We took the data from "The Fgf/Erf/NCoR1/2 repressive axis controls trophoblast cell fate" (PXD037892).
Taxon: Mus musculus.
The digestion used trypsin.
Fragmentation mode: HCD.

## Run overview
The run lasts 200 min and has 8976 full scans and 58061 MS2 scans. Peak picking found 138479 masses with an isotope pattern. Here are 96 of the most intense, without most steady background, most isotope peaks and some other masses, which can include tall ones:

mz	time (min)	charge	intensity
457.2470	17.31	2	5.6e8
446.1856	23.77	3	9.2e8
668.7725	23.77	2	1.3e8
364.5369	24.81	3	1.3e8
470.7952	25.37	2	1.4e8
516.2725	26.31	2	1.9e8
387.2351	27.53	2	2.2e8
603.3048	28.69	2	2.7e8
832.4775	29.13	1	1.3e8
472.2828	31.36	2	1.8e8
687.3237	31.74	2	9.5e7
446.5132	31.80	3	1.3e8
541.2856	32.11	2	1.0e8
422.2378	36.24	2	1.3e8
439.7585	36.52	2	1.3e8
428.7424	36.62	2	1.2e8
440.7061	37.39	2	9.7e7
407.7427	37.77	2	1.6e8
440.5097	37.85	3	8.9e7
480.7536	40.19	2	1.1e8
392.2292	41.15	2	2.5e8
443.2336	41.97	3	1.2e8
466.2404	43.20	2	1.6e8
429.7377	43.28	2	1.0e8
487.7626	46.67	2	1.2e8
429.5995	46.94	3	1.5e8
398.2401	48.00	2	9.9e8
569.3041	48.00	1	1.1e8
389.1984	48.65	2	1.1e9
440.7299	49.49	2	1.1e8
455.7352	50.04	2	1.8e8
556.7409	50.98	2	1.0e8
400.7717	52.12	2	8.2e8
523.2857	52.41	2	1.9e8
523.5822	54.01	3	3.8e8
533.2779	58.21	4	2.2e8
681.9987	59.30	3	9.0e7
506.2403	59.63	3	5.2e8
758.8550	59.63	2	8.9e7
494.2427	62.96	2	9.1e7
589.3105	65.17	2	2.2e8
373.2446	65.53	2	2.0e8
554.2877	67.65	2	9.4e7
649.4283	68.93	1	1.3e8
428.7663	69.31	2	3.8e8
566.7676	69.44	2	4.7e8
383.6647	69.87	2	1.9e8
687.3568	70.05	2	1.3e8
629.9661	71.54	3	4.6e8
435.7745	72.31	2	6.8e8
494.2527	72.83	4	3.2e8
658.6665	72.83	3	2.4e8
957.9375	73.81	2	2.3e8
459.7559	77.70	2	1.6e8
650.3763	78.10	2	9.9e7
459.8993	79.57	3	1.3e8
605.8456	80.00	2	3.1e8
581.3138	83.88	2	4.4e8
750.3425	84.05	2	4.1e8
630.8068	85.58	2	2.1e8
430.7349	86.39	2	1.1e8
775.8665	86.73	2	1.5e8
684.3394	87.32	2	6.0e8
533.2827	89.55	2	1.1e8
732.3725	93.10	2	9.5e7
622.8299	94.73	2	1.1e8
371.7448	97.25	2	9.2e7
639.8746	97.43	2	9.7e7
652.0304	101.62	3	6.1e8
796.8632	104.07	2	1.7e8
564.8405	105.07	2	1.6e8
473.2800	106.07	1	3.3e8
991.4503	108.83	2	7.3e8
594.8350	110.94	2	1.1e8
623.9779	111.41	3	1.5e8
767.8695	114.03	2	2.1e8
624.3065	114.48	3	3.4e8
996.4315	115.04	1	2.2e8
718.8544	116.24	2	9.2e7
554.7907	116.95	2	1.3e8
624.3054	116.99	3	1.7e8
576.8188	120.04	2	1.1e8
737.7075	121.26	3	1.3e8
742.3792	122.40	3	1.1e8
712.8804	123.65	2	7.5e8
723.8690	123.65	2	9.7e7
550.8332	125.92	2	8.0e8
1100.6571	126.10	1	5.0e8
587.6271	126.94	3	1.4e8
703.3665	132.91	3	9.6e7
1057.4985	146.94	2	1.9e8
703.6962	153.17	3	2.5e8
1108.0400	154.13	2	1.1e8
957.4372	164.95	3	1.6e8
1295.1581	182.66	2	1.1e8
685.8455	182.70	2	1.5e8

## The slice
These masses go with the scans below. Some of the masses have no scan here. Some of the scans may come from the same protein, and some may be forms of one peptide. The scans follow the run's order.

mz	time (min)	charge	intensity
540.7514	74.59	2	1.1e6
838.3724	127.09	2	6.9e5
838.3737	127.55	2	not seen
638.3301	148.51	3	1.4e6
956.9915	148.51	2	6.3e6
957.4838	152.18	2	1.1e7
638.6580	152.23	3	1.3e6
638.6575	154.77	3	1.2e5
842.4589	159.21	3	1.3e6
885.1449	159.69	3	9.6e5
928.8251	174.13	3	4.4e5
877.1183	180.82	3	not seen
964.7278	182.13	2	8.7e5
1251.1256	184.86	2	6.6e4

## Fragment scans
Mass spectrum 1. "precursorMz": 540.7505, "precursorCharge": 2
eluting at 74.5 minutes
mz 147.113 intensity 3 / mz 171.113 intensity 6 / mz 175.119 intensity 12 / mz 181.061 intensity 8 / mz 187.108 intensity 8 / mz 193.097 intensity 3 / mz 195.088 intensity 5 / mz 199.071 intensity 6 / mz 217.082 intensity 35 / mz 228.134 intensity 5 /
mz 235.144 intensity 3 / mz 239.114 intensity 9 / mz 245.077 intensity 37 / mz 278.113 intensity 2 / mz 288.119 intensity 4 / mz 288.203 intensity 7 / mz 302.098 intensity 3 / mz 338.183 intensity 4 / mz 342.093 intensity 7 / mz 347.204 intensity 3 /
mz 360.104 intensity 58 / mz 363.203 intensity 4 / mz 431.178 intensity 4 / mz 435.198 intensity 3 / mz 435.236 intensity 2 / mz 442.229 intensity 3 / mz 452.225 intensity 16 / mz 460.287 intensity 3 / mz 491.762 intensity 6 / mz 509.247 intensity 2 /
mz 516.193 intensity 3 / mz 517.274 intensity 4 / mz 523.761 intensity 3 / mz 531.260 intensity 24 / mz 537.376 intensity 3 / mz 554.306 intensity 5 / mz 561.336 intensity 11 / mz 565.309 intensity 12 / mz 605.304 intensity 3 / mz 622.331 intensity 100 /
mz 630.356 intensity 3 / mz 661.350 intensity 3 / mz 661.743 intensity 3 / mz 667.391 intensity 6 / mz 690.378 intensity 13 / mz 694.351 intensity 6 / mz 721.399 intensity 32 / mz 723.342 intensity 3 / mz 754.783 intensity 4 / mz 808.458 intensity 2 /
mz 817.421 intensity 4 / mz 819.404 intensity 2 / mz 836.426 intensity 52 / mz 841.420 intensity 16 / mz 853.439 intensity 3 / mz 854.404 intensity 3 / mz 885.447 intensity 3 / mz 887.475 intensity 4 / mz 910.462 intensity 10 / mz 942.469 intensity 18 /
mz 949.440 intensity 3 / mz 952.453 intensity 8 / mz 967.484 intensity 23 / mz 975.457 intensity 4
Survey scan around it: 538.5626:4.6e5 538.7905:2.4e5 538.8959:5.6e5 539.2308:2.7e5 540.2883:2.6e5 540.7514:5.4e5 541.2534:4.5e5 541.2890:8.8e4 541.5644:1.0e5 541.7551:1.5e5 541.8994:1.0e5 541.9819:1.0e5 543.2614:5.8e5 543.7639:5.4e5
Assigned peaks: y1 at 175.119, y2 at 338.183, y3 at 452.225, y4 at 565.309, y5 at 622.331, y6 at 721.399, y7 at 836.426, b2 at 245.077, b3 at 360.104, b5 at 516.193, y3-NH3 at 435.198, y5-NH3 at 605.304, y7-NH3 at 819.404, b3-H2O at 342.093, a2 at 217.082, int(GI) at 171.113, int(IN) at 228.134, int(NY) at 278.113
Peptide: DEDVGINYR (firm, 99%)
Protein: DNA topoisomerase 2-alpha (Top2a, Q01320)

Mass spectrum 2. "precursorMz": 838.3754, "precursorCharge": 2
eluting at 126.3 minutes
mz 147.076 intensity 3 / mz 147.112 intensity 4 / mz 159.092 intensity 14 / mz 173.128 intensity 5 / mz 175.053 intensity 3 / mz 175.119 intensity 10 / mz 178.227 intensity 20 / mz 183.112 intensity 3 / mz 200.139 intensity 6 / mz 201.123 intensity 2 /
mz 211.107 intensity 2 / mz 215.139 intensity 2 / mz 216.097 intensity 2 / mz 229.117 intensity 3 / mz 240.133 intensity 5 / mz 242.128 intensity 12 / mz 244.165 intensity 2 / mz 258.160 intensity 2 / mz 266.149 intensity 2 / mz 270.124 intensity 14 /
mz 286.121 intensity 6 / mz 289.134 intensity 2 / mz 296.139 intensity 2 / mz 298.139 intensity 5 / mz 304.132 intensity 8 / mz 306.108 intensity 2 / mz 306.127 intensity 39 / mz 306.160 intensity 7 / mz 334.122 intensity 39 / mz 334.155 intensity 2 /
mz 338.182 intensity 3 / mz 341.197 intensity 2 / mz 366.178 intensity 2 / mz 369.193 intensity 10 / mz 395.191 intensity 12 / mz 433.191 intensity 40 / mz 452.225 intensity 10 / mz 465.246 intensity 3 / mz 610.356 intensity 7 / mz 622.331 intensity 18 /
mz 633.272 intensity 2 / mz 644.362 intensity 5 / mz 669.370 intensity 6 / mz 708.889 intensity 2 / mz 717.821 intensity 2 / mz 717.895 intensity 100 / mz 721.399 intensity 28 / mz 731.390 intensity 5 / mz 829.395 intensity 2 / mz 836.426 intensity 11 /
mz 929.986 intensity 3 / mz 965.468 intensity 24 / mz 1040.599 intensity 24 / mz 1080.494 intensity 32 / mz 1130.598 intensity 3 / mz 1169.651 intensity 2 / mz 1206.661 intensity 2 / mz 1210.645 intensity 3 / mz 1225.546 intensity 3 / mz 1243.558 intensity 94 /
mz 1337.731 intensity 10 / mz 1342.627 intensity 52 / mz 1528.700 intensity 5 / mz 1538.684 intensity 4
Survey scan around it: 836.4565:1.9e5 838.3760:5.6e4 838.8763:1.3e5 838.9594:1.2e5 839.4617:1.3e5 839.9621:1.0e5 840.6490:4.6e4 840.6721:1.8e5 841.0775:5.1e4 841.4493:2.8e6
Against scan 1, the neutral mass is about 595.25 Da heavier. Shared peaks include scan 1's y1, y2, y3, y5, y6 and y7.
Assigned peaks: y1 at 175.119, y2 at 338.182, y3 at 452.225, y5 at 622.331, y6 at 721.399, y7 at 836.426, y8 at 965.468, y9 at 1080.494, y10 at 1243.558, y11 at 1342.627, y12 at 1528.700, b2 at 334.122, b3 at 433.191, y10-H2O at 1225.546, b2-CH4SO at 270.124, b3-CH4SO at 369.193, a2 at 306.127, imm(W) at 159.092
Peptide: M(ox)WVYDEDVGINYR (firm, 99%)
Protein: DNA topoisomerase 2-alpha (Top2a, Q01320)

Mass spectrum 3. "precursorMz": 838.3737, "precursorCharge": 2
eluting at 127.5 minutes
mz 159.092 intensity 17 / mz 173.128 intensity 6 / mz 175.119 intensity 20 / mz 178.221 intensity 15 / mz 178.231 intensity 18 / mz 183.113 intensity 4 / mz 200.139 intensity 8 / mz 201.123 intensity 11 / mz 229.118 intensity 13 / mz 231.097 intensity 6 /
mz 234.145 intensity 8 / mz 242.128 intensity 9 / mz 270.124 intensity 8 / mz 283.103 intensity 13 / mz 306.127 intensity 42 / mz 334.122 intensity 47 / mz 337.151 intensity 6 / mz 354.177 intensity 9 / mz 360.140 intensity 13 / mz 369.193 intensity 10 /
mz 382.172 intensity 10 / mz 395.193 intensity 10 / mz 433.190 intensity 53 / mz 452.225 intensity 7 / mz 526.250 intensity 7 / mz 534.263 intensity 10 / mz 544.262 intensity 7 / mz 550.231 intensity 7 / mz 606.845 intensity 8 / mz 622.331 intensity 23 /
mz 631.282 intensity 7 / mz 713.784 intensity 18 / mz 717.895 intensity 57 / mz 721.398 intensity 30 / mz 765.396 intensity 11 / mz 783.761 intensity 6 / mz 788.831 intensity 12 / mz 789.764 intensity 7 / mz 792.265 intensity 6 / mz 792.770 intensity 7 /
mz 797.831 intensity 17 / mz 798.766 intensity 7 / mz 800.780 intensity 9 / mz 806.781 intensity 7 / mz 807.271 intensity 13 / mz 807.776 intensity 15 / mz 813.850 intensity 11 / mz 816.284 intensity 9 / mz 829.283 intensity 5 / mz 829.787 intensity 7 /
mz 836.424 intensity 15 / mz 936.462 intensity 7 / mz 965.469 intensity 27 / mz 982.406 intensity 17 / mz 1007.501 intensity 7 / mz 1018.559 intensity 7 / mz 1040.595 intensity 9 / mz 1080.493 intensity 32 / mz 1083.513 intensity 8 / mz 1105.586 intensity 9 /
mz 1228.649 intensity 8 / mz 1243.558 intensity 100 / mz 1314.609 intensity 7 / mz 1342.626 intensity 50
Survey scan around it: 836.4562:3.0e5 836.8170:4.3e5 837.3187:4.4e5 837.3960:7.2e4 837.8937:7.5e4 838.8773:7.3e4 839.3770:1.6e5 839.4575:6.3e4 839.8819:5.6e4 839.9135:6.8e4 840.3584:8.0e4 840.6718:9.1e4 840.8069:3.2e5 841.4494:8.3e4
The same precursor as scan 2. Shared peaks include scan 2's y3, y5, y6, y7, y8, y9, y10 and y11.
Assigned peaks: y1 at 175.119, y3 at 452.225, y5 at 622.331, y6 at 721.398, y7 at 836.424, y8 at 965.469, y9 at 1080.493, y10 at 1243.558, y11 at 1342.626, b2 at 334.122, b3 at 433.190, b2-CH4SO at 270.124, b3-CH4SO at 369.193, a2 at 306.127, imm(W) at 159.092
Peptide: M(ox)WVYDEDVGINYR (good, 95%)
Protein: DNA topoisomerase 2-alpha (Top2a, Q01320)

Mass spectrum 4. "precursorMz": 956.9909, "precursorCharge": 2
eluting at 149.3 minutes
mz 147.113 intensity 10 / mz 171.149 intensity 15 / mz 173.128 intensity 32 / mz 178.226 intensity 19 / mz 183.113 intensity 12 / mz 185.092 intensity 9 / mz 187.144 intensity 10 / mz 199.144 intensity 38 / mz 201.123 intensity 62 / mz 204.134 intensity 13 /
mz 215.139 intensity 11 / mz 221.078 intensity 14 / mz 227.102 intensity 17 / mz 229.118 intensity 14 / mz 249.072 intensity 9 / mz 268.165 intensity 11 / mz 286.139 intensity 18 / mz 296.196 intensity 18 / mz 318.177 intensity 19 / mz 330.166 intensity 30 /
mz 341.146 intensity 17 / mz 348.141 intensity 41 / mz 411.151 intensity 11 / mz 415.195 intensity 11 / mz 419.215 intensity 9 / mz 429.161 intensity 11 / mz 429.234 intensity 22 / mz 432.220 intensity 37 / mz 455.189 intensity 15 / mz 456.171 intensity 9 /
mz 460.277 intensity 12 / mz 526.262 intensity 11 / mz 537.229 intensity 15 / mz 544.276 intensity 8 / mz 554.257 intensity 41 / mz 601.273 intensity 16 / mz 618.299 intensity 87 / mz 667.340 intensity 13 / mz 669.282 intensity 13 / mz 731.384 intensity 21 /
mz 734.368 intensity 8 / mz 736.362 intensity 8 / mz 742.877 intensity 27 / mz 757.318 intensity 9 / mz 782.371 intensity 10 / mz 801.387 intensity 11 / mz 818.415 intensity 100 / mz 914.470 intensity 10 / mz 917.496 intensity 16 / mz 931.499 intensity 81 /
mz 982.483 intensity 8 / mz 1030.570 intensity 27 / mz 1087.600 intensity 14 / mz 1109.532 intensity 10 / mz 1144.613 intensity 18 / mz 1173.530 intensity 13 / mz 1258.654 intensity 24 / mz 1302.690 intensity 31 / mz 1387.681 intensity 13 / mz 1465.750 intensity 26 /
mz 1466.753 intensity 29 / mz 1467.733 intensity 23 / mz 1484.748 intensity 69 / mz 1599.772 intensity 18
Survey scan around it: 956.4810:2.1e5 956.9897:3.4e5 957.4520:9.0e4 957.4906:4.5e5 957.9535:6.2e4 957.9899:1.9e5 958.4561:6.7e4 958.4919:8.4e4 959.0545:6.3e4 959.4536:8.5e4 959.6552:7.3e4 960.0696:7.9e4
Assigned peaks: y1 at 147.113, y2 at 204.134, y3 at 318.177, y4 at 432.220, y5 at 618.299, y6 at 731.384, y7 at 818.415, y8 at 931.499, y9 at 1030.570, y10 at 1144.613, y11 at 1258.654, y13 at 1484.748, y13++ at 742.877, y14 at 1599.772, b2 at 201.123, b4 at 429.234, b9 at 982.483, y4-NH3 at 415.195, y5-NH3 at 601.273, y7-NH3 at 801.387, y8-NH3 at 914.470, y13-NH3 at 1467.733, y13-NH3++ at 734.368, b2-H2O at 183.113, b3-H2O at 296.196, a2 at 173.128, int(TI-CO) at 187.144, int(TI) at 215.139, int(PE) at 227.102, int(ID) at 229.118, int(TID) at 330.166, int(PEN) at 341.146, int(PENN) at 455.189, int(DPEN) at 456.171, int(PENNV) at 554.257, int(PENNVI) at 667.340
Peptide: VTIDPENNVISIWNNGK (firm, 99%)
Protein: DNA topoisomerase 2-alpha (Top2a, Q01320)

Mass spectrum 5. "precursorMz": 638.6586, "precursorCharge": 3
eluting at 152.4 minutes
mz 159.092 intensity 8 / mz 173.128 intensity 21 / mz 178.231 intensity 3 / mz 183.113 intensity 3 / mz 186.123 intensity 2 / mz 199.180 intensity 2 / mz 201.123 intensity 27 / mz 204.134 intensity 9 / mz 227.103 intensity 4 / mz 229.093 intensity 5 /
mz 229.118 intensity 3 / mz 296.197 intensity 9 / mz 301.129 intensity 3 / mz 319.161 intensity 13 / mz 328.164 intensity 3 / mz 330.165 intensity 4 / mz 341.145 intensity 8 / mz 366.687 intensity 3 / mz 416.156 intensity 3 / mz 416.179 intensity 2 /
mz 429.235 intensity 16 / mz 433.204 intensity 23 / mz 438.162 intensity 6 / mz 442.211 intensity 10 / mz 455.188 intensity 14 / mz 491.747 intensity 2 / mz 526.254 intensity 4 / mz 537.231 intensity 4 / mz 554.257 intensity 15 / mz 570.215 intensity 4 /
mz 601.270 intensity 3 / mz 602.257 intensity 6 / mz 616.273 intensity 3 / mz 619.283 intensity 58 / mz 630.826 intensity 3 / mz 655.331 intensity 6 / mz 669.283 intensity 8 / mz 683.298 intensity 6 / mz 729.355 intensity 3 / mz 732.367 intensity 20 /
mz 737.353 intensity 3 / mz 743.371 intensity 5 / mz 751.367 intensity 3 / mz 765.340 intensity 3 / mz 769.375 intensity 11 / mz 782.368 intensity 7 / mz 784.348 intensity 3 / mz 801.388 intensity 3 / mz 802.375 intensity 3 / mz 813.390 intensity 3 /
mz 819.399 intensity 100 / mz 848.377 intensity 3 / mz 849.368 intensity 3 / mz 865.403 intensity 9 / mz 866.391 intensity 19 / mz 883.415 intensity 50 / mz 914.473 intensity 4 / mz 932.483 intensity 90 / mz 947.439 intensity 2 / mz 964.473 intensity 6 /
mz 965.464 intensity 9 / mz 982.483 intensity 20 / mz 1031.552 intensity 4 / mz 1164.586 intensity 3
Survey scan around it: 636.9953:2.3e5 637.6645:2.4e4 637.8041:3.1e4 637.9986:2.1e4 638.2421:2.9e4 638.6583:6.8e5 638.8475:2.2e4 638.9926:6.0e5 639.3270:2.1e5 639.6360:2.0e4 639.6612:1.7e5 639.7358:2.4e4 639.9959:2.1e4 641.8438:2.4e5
Relative to scan 4, this peptide measures about 0.99 Da heavier. Shared peaks include scan 4's b2, b4, b9 and y2. Shifted by that mass: that scan's y3 to 319.161, y4 to 433.204, y5 to 619.283, y6 to 732.367, y7 to 819.399.
Assigned peaks: y2 at 204.134, y3 at 319.161, y4 at 433.204, y5 at 619.283, y6 at 732.367, y6++ at 366.687, y7 at 819.399, y8 at 932.483, y9 at 1031.552, y13++ at 743.371, b2 at 201.123, b4 at 429.235, b6 at 655.331, b7 at 769.375, b8 at 883.415, b9 at 982.483, y2-H2O at 186.123, y4-NH3 at 416.179, y5-NH3 at 602.257, y7-H2O at 801.388, y7-NH3 at 802.375, y8-H2O at 914.473, b2-H2O at 183.113, b3-H2O at 296.197, b7-H2O at 751.367, b8-H2O at 865.403, b8-NH3 at 866.391, b9-H2O at 964.473, b9-NH3 at 965.464, b11-H2O at 1164.586, a2 at 173.128, int(PE) at 227.103, int(NN) at 229.093, int(ID) at 229.118, int(WN) at 301.129, int(NNV) at 328.164, int(TID) at 330.165, int(PEN) at 341.145, int(WNN(deam)) at 416.156, int(PENN) at 455.188, int(PENNV) at 554.257, imm(W) at 159.092
Peptide: VTIDPENNVISIWNN(deam)GK (firm, 99%)
Protein: DNA topoisomerase 2-alpha (Top2a, Q01320)

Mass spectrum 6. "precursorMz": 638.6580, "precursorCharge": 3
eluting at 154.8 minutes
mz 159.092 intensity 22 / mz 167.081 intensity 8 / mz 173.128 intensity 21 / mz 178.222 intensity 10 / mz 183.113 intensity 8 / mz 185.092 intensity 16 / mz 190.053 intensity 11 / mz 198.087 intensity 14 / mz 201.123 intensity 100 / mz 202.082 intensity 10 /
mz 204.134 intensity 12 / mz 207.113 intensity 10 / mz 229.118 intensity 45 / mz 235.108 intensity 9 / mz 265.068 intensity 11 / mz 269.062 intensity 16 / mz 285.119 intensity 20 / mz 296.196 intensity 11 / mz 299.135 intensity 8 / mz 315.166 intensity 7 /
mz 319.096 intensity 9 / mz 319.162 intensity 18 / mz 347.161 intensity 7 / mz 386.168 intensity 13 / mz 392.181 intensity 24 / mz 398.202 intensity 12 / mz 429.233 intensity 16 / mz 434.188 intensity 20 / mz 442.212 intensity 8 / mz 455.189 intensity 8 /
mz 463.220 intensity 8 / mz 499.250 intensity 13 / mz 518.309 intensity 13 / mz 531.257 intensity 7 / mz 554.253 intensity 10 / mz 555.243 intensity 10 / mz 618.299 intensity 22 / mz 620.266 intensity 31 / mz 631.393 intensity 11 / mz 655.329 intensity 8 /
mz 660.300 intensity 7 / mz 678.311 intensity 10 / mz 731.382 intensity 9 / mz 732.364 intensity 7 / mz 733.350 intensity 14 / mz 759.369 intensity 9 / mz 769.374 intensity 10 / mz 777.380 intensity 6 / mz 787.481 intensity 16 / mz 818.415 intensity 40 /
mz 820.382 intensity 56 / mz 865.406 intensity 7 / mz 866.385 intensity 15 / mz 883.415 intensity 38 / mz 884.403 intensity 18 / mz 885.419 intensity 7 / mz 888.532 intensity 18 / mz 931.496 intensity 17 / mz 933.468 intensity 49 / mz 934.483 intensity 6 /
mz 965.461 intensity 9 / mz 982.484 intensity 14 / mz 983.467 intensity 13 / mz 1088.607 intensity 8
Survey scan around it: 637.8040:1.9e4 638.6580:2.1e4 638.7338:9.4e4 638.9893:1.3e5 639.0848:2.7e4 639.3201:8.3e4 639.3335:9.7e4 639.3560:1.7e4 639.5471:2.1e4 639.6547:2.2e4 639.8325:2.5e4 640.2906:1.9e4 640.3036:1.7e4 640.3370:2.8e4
The same precursor as scan 5, but 2 min later. A modification may sit on another residue here, which would move the fragments between the two sites. Shared peaks include scan 5's b2, b4, b6, b7 and y2.
Assigned peaks: y2 at 204.134, y5 at 618.299, y6 at 731.382, y7 at 818.415, y8 at 931.496, b2 at 201.123, b4 at 429.233, b6 at 655.329, b7 at 769.374, b8 at 884.403, b9 at 983.467, b2-H2O at 183.113, b3-H2O at 296.196, b8-H2O at 866.385, b9-H2O at 965.461, a2 at 173.128, int(PENN(deam)V) at 555.243, imm(W) at 159.092
Peptide: VTIDPENN(deam)VISIWNNGK (fair, 65%); else VTIDPEN(deam)NVISIWNNGK (speculative, 5%)
Protein: DNA topoisomerase 2-alpha (Top2a, Q01320), if the peptide is right

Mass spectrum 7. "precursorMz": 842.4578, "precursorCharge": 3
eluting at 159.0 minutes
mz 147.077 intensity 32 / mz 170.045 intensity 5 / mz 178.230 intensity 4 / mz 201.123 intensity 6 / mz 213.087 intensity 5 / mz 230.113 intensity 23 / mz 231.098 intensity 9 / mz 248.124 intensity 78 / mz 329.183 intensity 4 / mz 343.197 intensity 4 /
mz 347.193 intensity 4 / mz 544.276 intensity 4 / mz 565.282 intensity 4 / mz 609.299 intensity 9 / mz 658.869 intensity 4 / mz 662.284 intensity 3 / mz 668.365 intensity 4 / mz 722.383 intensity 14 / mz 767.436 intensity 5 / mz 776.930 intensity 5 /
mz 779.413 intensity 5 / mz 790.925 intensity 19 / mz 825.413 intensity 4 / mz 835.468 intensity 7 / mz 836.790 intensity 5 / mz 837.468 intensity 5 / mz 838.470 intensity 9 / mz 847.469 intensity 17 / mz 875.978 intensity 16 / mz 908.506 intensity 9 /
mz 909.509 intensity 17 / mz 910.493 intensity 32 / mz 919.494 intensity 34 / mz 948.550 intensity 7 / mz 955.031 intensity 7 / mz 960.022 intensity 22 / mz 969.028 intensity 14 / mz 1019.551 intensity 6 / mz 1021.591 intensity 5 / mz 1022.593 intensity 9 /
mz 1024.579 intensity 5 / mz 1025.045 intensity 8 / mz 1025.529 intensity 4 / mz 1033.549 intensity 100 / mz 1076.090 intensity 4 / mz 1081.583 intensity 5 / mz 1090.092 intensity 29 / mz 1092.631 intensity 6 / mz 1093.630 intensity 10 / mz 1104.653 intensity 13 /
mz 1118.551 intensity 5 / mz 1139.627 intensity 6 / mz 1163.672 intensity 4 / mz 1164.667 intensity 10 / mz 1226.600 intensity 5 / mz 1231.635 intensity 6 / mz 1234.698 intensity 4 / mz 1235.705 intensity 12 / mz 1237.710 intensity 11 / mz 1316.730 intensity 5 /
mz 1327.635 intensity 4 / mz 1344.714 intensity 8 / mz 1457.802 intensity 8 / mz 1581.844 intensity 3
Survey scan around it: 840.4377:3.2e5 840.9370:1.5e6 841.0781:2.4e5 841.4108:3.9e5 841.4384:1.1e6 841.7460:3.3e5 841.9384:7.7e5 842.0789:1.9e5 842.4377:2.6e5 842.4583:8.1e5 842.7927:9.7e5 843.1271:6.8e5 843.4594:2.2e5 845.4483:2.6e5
Assigned peaks: y1 at 147.077, y2 at 248.124, y3 at 347.193, b2 at 230.113, b3 at 343.197, b5 at 609.299, b6 at 722.383, b7 at 835.468, b8 at 948.550, b9 at 1104.653, b11 at 1316.730, b11++ at 658.869, b13++ at 790.925, b14++ at 847.469, b15++ at 875.978, b16++ at 919.494, b17++ at 969.028, b18++ at 1033.549, b19++ at 1090.092, b20++ at 1139.627, y2-NH3 at 231.098, y3-H2O at 329.183, b2-NH3 at 213.087, b16-H2O++ at 910.493, b17-H2O++ at 960.022, b18-NH3++ at 1025.045, b19-NH3++ at 1081.583, parent-NH3+++ at 836.790, int(VT) at 201.123
Peptide: TQLEHILLRPDTYIGSVELVTQ (firm, 99%)
Protein: DNA topoisomerase 2-alpha (Top2a, Q01320)

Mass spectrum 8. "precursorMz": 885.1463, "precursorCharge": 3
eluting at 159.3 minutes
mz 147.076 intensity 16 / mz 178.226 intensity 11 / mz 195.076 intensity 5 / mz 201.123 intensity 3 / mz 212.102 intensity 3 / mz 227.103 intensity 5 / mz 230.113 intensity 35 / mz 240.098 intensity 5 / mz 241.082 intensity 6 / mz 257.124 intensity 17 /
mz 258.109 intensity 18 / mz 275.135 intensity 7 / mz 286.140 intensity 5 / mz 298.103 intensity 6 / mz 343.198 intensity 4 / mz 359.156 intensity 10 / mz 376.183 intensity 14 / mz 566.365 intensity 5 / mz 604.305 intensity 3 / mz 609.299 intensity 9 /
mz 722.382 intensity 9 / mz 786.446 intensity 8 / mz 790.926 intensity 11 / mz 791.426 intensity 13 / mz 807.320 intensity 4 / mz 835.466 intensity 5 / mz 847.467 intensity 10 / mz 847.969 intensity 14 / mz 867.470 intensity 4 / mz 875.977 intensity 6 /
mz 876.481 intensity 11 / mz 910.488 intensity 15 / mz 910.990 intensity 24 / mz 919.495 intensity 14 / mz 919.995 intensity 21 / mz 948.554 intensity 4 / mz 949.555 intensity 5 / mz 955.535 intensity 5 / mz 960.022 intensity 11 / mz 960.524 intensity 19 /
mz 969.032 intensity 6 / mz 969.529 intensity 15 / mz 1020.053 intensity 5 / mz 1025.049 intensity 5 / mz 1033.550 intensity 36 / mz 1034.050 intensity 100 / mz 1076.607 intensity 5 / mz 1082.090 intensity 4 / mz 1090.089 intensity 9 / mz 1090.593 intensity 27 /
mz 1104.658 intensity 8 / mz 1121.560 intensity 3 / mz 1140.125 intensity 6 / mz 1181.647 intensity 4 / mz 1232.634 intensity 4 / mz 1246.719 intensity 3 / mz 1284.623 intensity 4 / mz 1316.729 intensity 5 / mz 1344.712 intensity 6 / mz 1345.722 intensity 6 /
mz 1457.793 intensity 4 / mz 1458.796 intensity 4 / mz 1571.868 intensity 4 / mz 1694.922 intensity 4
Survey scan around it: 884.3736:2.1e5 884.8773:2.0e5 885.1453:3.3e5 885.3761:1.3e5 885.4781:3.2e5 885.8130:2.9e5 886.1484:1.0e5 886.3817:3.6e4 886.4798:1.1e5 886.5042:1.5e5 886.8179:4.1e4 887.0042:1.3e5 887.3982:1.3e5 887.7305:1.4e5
Against scan 7, the neutral mass is about 128.07 Da heavier. Shared peaks include scan 7's b13++, b14++, b15++, b16++, b17++, b18++, b19++ and y1. Moved by the same mass: scan 7's y2 to 376.183 (y3 here).
Assigned peaks: y1 at 147.076, y2 at 275.135, y3 at 376.183, b2 at 230.113, b3 at 343.198, b5 at 609.299, b6 at 722.382, b7 at 835.466, b8 at 948.554, b9 at 1104.658, b11 at 1316.729, b13++ at 790.926, b14++ at 847.467, b15++ at 875.977, b16++ at 919.495, b17++ at 969.032, b18++ at 1033.550, b19++ at 1090.089, y2-H2O at 257.124, y2-NH3 at 258.109, y3-NH3 at 359.156, b2-H2O at 212.102, b15-NH3++ at 867.470, b16-H2O++ at 910.488, b17-H2O++ at 960.022, b17-NH3++ at 960.524, b21-NH3++ at 1181.647, int(VT) at 201.123, b13++ isotope at 791.426, b14++ isotope at 847.969, b15++ isotope at 876.481, b16-H2O++ isotope at 910.990, b16++ isotope at 919.995, b8 isotope at 949.555
Peptide: TQLEHILLRPDTYIGSVELVTQQ (firm, 99%)
Protein: DNA topoisomerase 2-alpha (Top2a, Q01320)

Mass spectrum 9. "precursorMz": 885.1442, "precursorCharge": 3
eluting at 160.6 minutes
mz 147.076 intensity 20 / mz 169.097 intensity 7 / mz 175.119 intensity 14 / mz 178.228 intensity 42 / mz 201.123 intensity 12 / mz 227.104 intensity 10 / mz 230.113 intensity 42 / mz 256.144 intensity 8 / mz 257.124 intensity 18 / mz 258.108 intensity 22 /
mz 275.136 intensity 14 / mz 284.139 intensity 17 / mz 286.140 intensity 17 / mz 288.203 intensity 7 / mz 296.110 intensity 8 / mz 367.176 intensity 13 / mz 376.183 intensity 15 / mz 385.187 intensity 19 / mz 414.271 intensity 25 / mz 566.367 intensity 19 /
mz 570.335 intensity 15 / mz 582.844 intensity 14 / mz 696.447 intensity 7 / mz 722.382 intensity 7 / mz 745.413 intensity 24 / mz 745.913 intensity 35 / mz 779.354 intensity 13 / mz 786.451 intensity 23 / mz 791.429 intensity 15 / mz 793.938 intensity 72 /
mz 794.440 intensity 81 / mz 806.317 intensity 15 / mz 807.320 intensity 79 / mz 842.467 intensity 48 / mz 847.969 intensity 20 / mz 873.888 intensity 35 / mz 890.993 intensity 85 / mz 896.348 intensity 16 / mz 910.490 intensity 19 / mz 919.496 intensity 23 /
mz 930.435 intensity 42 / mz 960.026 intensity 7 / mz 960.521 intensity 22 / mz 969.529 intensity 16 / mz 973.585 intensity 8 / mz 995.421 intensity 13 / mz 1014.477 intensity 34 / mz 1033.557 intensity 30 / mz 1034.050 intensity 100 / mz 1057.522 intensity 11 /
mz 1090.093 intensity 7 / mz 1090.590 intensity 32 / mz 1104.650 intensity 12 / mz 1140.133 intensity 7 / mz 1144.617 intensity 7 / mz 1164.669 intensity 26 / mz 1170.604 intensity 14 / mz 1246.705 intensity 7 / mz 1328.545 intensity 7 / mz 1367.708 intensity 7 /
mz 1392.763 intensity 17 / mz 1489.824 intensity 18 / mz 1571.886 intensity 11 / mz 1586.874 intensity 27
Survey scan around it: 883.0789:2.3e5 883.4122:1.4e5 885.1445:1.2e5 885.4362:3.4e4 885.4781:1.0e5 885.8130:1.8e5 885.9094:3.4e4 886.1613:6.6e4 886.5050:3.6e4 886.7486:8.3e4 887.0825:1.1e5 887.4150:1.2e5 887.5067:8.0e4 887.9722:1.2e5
The same precursor as scan 8. Recurring here: that scan's b6, b9, b16++, b18++, b19++, y1, y2 and y3.
Assigned peaks: y1 at 147.076, y2 at 275.136, y3 at 376.183, b2 at 230.113, b6 at 722.382, b9 at 1104.650, b16++ at 919.496, b18++ at 1033.557, b19++ at 1090.093, y2-H2O at 257.124, y2-NH3 at 258.108, b16-H2O++ at 910.490, b17-H2O++ at 960.026, b17-NH3++ at 960.521
Peptide: TQLEHILLRPDTYIGSVELVTQQ (good, 90%)
Protein: DNA topoisomerase 2-alpha (Top2a, Q01320)

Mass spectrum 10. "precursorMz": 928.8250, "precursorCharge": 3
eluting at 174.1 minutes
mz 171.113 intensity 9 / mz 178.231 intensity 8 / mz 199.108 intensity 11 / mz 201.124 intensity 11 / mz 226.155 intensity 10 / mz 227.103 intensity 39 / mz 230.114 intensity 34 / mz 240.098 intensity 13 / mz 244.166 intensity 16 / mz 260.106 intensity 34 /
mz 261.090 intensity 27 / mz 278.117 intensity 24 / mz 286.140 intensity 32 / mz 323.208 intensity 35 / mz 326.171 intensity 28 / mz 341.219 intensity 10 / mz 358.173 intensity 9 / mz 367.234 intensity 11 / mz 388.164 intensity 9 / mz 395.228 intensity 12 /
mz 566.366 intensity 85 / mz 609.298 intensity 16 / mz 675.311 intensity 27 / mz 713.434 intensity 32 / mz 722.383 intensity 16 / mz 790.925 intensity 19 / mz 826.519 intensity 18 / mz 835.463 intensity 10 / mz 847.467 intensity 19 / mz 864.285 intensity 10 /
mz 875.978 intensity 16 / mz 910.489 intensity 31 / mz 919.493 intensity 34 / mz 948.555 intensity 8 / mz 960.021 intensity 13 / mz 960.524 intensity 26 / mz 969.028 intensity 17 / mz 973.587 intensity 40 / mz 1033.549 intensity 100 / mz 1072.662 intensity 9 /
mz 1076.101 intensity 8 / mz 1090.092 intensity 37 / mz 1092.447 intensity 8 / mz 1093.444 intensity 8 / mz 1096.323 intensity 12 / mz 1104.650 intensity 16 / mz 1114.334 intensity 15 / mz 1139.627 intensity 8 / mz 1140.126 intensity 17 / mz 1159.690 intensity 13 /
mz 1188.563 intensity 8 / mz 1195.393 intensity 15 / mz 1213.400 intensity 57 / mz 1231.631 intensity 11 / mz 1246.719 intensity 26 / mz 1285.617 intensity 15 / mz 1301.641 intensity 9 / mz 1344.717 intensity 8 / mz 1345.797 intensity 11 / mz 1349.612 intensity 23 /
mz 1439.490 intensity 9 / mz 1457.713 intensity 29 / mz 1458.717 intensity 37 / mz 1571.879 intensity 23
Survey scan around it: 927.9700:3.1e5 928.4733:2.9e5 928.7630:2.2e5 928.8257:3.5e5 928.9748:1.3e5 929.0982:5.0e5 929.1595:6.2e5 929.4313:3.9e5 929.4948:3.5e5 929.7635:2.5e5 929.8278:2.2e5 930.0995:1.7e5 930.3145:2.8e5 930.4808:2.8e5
Against scan 8, the neutral mass is about 131.04 Da heavier. Shared peaks include scan 8's b9, b13++, b14++, b15++, b16++, b17++, b18++ and b19++. Shifted by that mass: scan 8's y1 to 278.117 (y2 here).
Assigned peaks: y2 at 278.117, b2 at 230.114, b5 at 609.298, b6 at 722.383, b7 at 835.463, b8 at 948.555, b9 at 1104.650, b13++ at 790.925, b14++ at 847.467, b15++ at 875.978, b16++ at 919.493, b17++ at 969.028, b18++ at 1033.549, b19++ at 1090.092, b20++ at 1139.627, y2-H2O at 260.106, y2-NH3 at 261.090, y3-H2O at 388.164, b3-NH3 at 326.171, b16-H2O++ at 910.489, b17-H2O++ at 960.021, b17-NH3++ at 960.524, int(TQQ) at 358.173, b20++ isotope at 1140.126
Peptide: TQLEHILLRPDTYIGSVELVTQQM (firm, 99%)
Protein: DNA topoisomerase 2-alpha (Top2a, Q01320)

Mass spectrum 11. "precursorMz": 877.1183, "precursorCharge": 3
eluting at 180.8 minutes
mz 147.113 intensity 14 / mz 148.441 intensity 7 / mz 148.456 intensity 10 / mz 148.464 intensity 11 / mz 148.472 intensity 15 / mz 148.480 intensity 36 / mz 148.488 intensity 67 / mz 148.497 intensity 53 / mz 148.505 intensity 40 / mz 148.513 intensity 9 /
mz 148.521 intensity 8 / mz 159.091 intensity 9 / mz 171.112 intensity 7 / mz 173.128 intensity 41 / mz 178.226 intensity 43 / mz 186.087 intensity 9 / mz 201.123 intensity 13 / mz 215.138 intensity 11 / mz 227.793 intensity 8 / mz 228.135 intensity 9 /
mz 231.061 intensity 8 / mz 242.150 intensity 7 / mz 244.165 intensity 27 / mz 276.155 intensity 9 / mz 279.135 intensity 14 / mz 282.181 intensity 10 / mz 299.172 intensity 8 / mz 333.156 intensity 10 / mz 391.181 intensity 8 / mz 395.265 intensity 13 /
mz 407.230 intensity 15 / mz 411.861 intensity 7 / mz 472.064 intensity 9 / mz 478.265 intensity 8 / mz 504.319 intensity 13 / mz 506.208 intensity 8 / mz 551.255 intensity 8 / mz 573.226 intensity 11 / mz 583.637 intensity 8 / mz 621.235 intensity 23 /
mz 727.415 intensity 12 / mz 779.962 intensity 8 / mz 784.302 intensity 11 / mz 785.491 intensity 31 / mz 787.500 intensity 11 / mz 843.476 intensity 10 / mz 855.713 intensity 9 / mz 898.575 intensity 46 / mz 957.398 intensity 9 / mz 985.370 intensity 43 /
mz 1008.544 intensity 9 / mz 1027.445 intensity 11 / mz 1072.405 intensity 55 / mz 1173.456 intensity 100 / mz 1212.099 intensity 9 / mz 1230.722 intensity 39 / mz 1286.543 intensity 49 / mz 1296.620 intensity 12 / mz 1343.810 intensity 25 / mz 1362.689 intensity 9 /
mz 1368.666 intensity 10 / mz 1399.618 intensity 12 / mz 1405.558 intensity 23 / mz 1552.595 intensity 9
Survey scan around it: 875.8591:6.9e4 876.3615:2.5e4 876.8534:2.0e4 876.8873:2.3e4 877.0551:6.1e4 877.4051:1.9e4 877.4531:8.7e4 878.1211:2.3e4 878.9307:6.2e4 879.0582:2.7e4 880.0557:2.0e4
Assigned peaks: y1 at 147.113, y2 at 276.155, y3 at 391.181, y4 at 506.208, y5 at 621.235, y6 at 784.302, y8 at 985.370, y9 at 1072.405, y10 at 1173.456, y11 at 1286.543, y12 at 1399.618, b4 at 504.319, b7 at 785.491, b8 at 898.575, b11 at 1230.722, b12 at 1343.810, int(GQ) at 186.087, int(LT) at 215.138, int(DD) at 231.061, int(QL) at 242.150, int(PAL) at 282.181, int(GQL) at 299.172, int(FGQ) at 333.156, int(PALI) at 395.265
Peptide: KIYVPALIFGQLLTSSNYDDDEK (firm, 99%)
Protein: DNA topoisomerase 2-alpha (Top2a, Q01320)

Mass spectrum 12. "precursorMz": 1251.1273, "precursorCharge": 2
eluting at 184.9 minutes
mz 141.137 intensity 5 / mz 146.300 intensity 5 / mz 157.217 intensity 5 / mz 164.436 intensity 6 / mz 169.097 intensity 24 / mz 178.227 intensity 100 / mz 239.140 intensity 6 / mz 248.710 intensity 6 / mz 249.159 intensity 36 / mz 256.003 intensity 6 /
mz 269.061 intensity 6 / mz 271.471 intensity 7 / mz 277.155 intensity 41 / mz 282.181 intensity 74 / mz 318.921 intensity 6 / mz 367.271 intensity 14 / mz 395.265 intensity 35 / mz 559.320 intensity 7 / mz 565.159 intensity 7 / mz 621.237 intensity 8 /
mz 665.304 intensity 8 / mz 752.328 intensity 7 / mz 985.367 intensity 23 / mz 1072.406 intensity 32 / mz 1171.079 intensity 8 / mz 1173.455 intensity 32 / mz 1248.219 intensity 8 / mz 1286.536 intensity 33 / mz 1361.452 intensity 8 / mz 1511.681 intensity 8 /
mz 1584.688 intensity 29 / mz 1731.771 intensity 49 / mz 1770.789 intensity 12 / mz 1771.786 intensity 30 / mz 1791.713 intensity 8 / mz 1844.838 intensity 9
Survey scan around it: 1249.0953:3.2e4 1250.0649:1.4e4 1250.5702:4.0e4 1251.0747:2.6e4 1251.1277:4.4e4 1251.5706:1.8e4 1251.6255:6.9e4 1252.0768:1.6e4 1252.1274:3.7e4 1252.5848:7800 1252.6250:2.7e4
Against scan 11, the neutral mass is about 128.09 Da lighter. Recurring here: that scan's y5, y8, y9, y10 and y11.
Assigned peaks: y5 at 621.237, y8 at 985.367, y9 at 1072.406, y10 at 1173.455, y11 at 1286.536, y14 at 1584.688, y15 at 1731.771, y16 at 1844.838, b2 at 277.155, a2 at 249.159, int(PA) at 169.097, int(PAL) at 282.181, int(PALI) at 395.265
Peptide: IYVPALIFGQLLTSSNYDDDEK (good, 90%)
Protein: DNA topoisomerase 2-alpha (Top2a, Q01320)

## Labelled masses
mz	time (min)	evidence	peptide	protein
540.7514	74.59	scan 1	DEDVGINYR	Top2a
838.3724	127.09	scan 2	M(ox)WVYDEDVGINYR	Top2a
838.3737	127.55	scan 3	M(ox)WVYDEDVGINYR	Top2a
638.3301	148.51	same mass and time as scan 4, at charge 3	VTIDPENNVISIWNNGK	Top2a
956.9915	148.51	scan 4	VTIDPENNVISIWNNGK	Top2a
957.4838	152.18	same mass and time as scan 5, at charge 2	VTIDPENNVISIWNN(deam)GK	Top2a
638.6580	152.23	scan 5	VTIDPENNVISIWNN(deam)GK	Top2a
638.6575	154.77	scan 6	VTIDPENN(deam)VISIWNNGK (uncertain)	Top2a, if the peptide is right
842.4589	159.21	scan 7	TQLEHILLRPDTYIGSVELVTQ	Top2a
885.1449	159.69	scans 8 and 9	TQLEHILLRPDTYIGSVELVTQQ	Top2a
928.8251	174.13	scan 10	TQLEHILLRPDTYIGSVELVTQQM	Top2a
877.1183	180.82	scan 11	KIYVPALIFGQLLTSSNYDDDEK	Top2a
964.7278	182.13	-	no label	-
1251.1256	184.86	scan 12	IYVPALIFGQLLTSSNYDDDEK	Top2a

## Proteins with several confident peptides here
- Scans 1, 2, 3, 4, 5, 7, 8, 9, 10, 11 and 12: 8 peptides of DNA topoisomerase 2-alpha (Top2a, Q01320). These scans cover residues 37-72, 106-122 and 133-155 of its 1528 residues. Scan 6 may belong here too.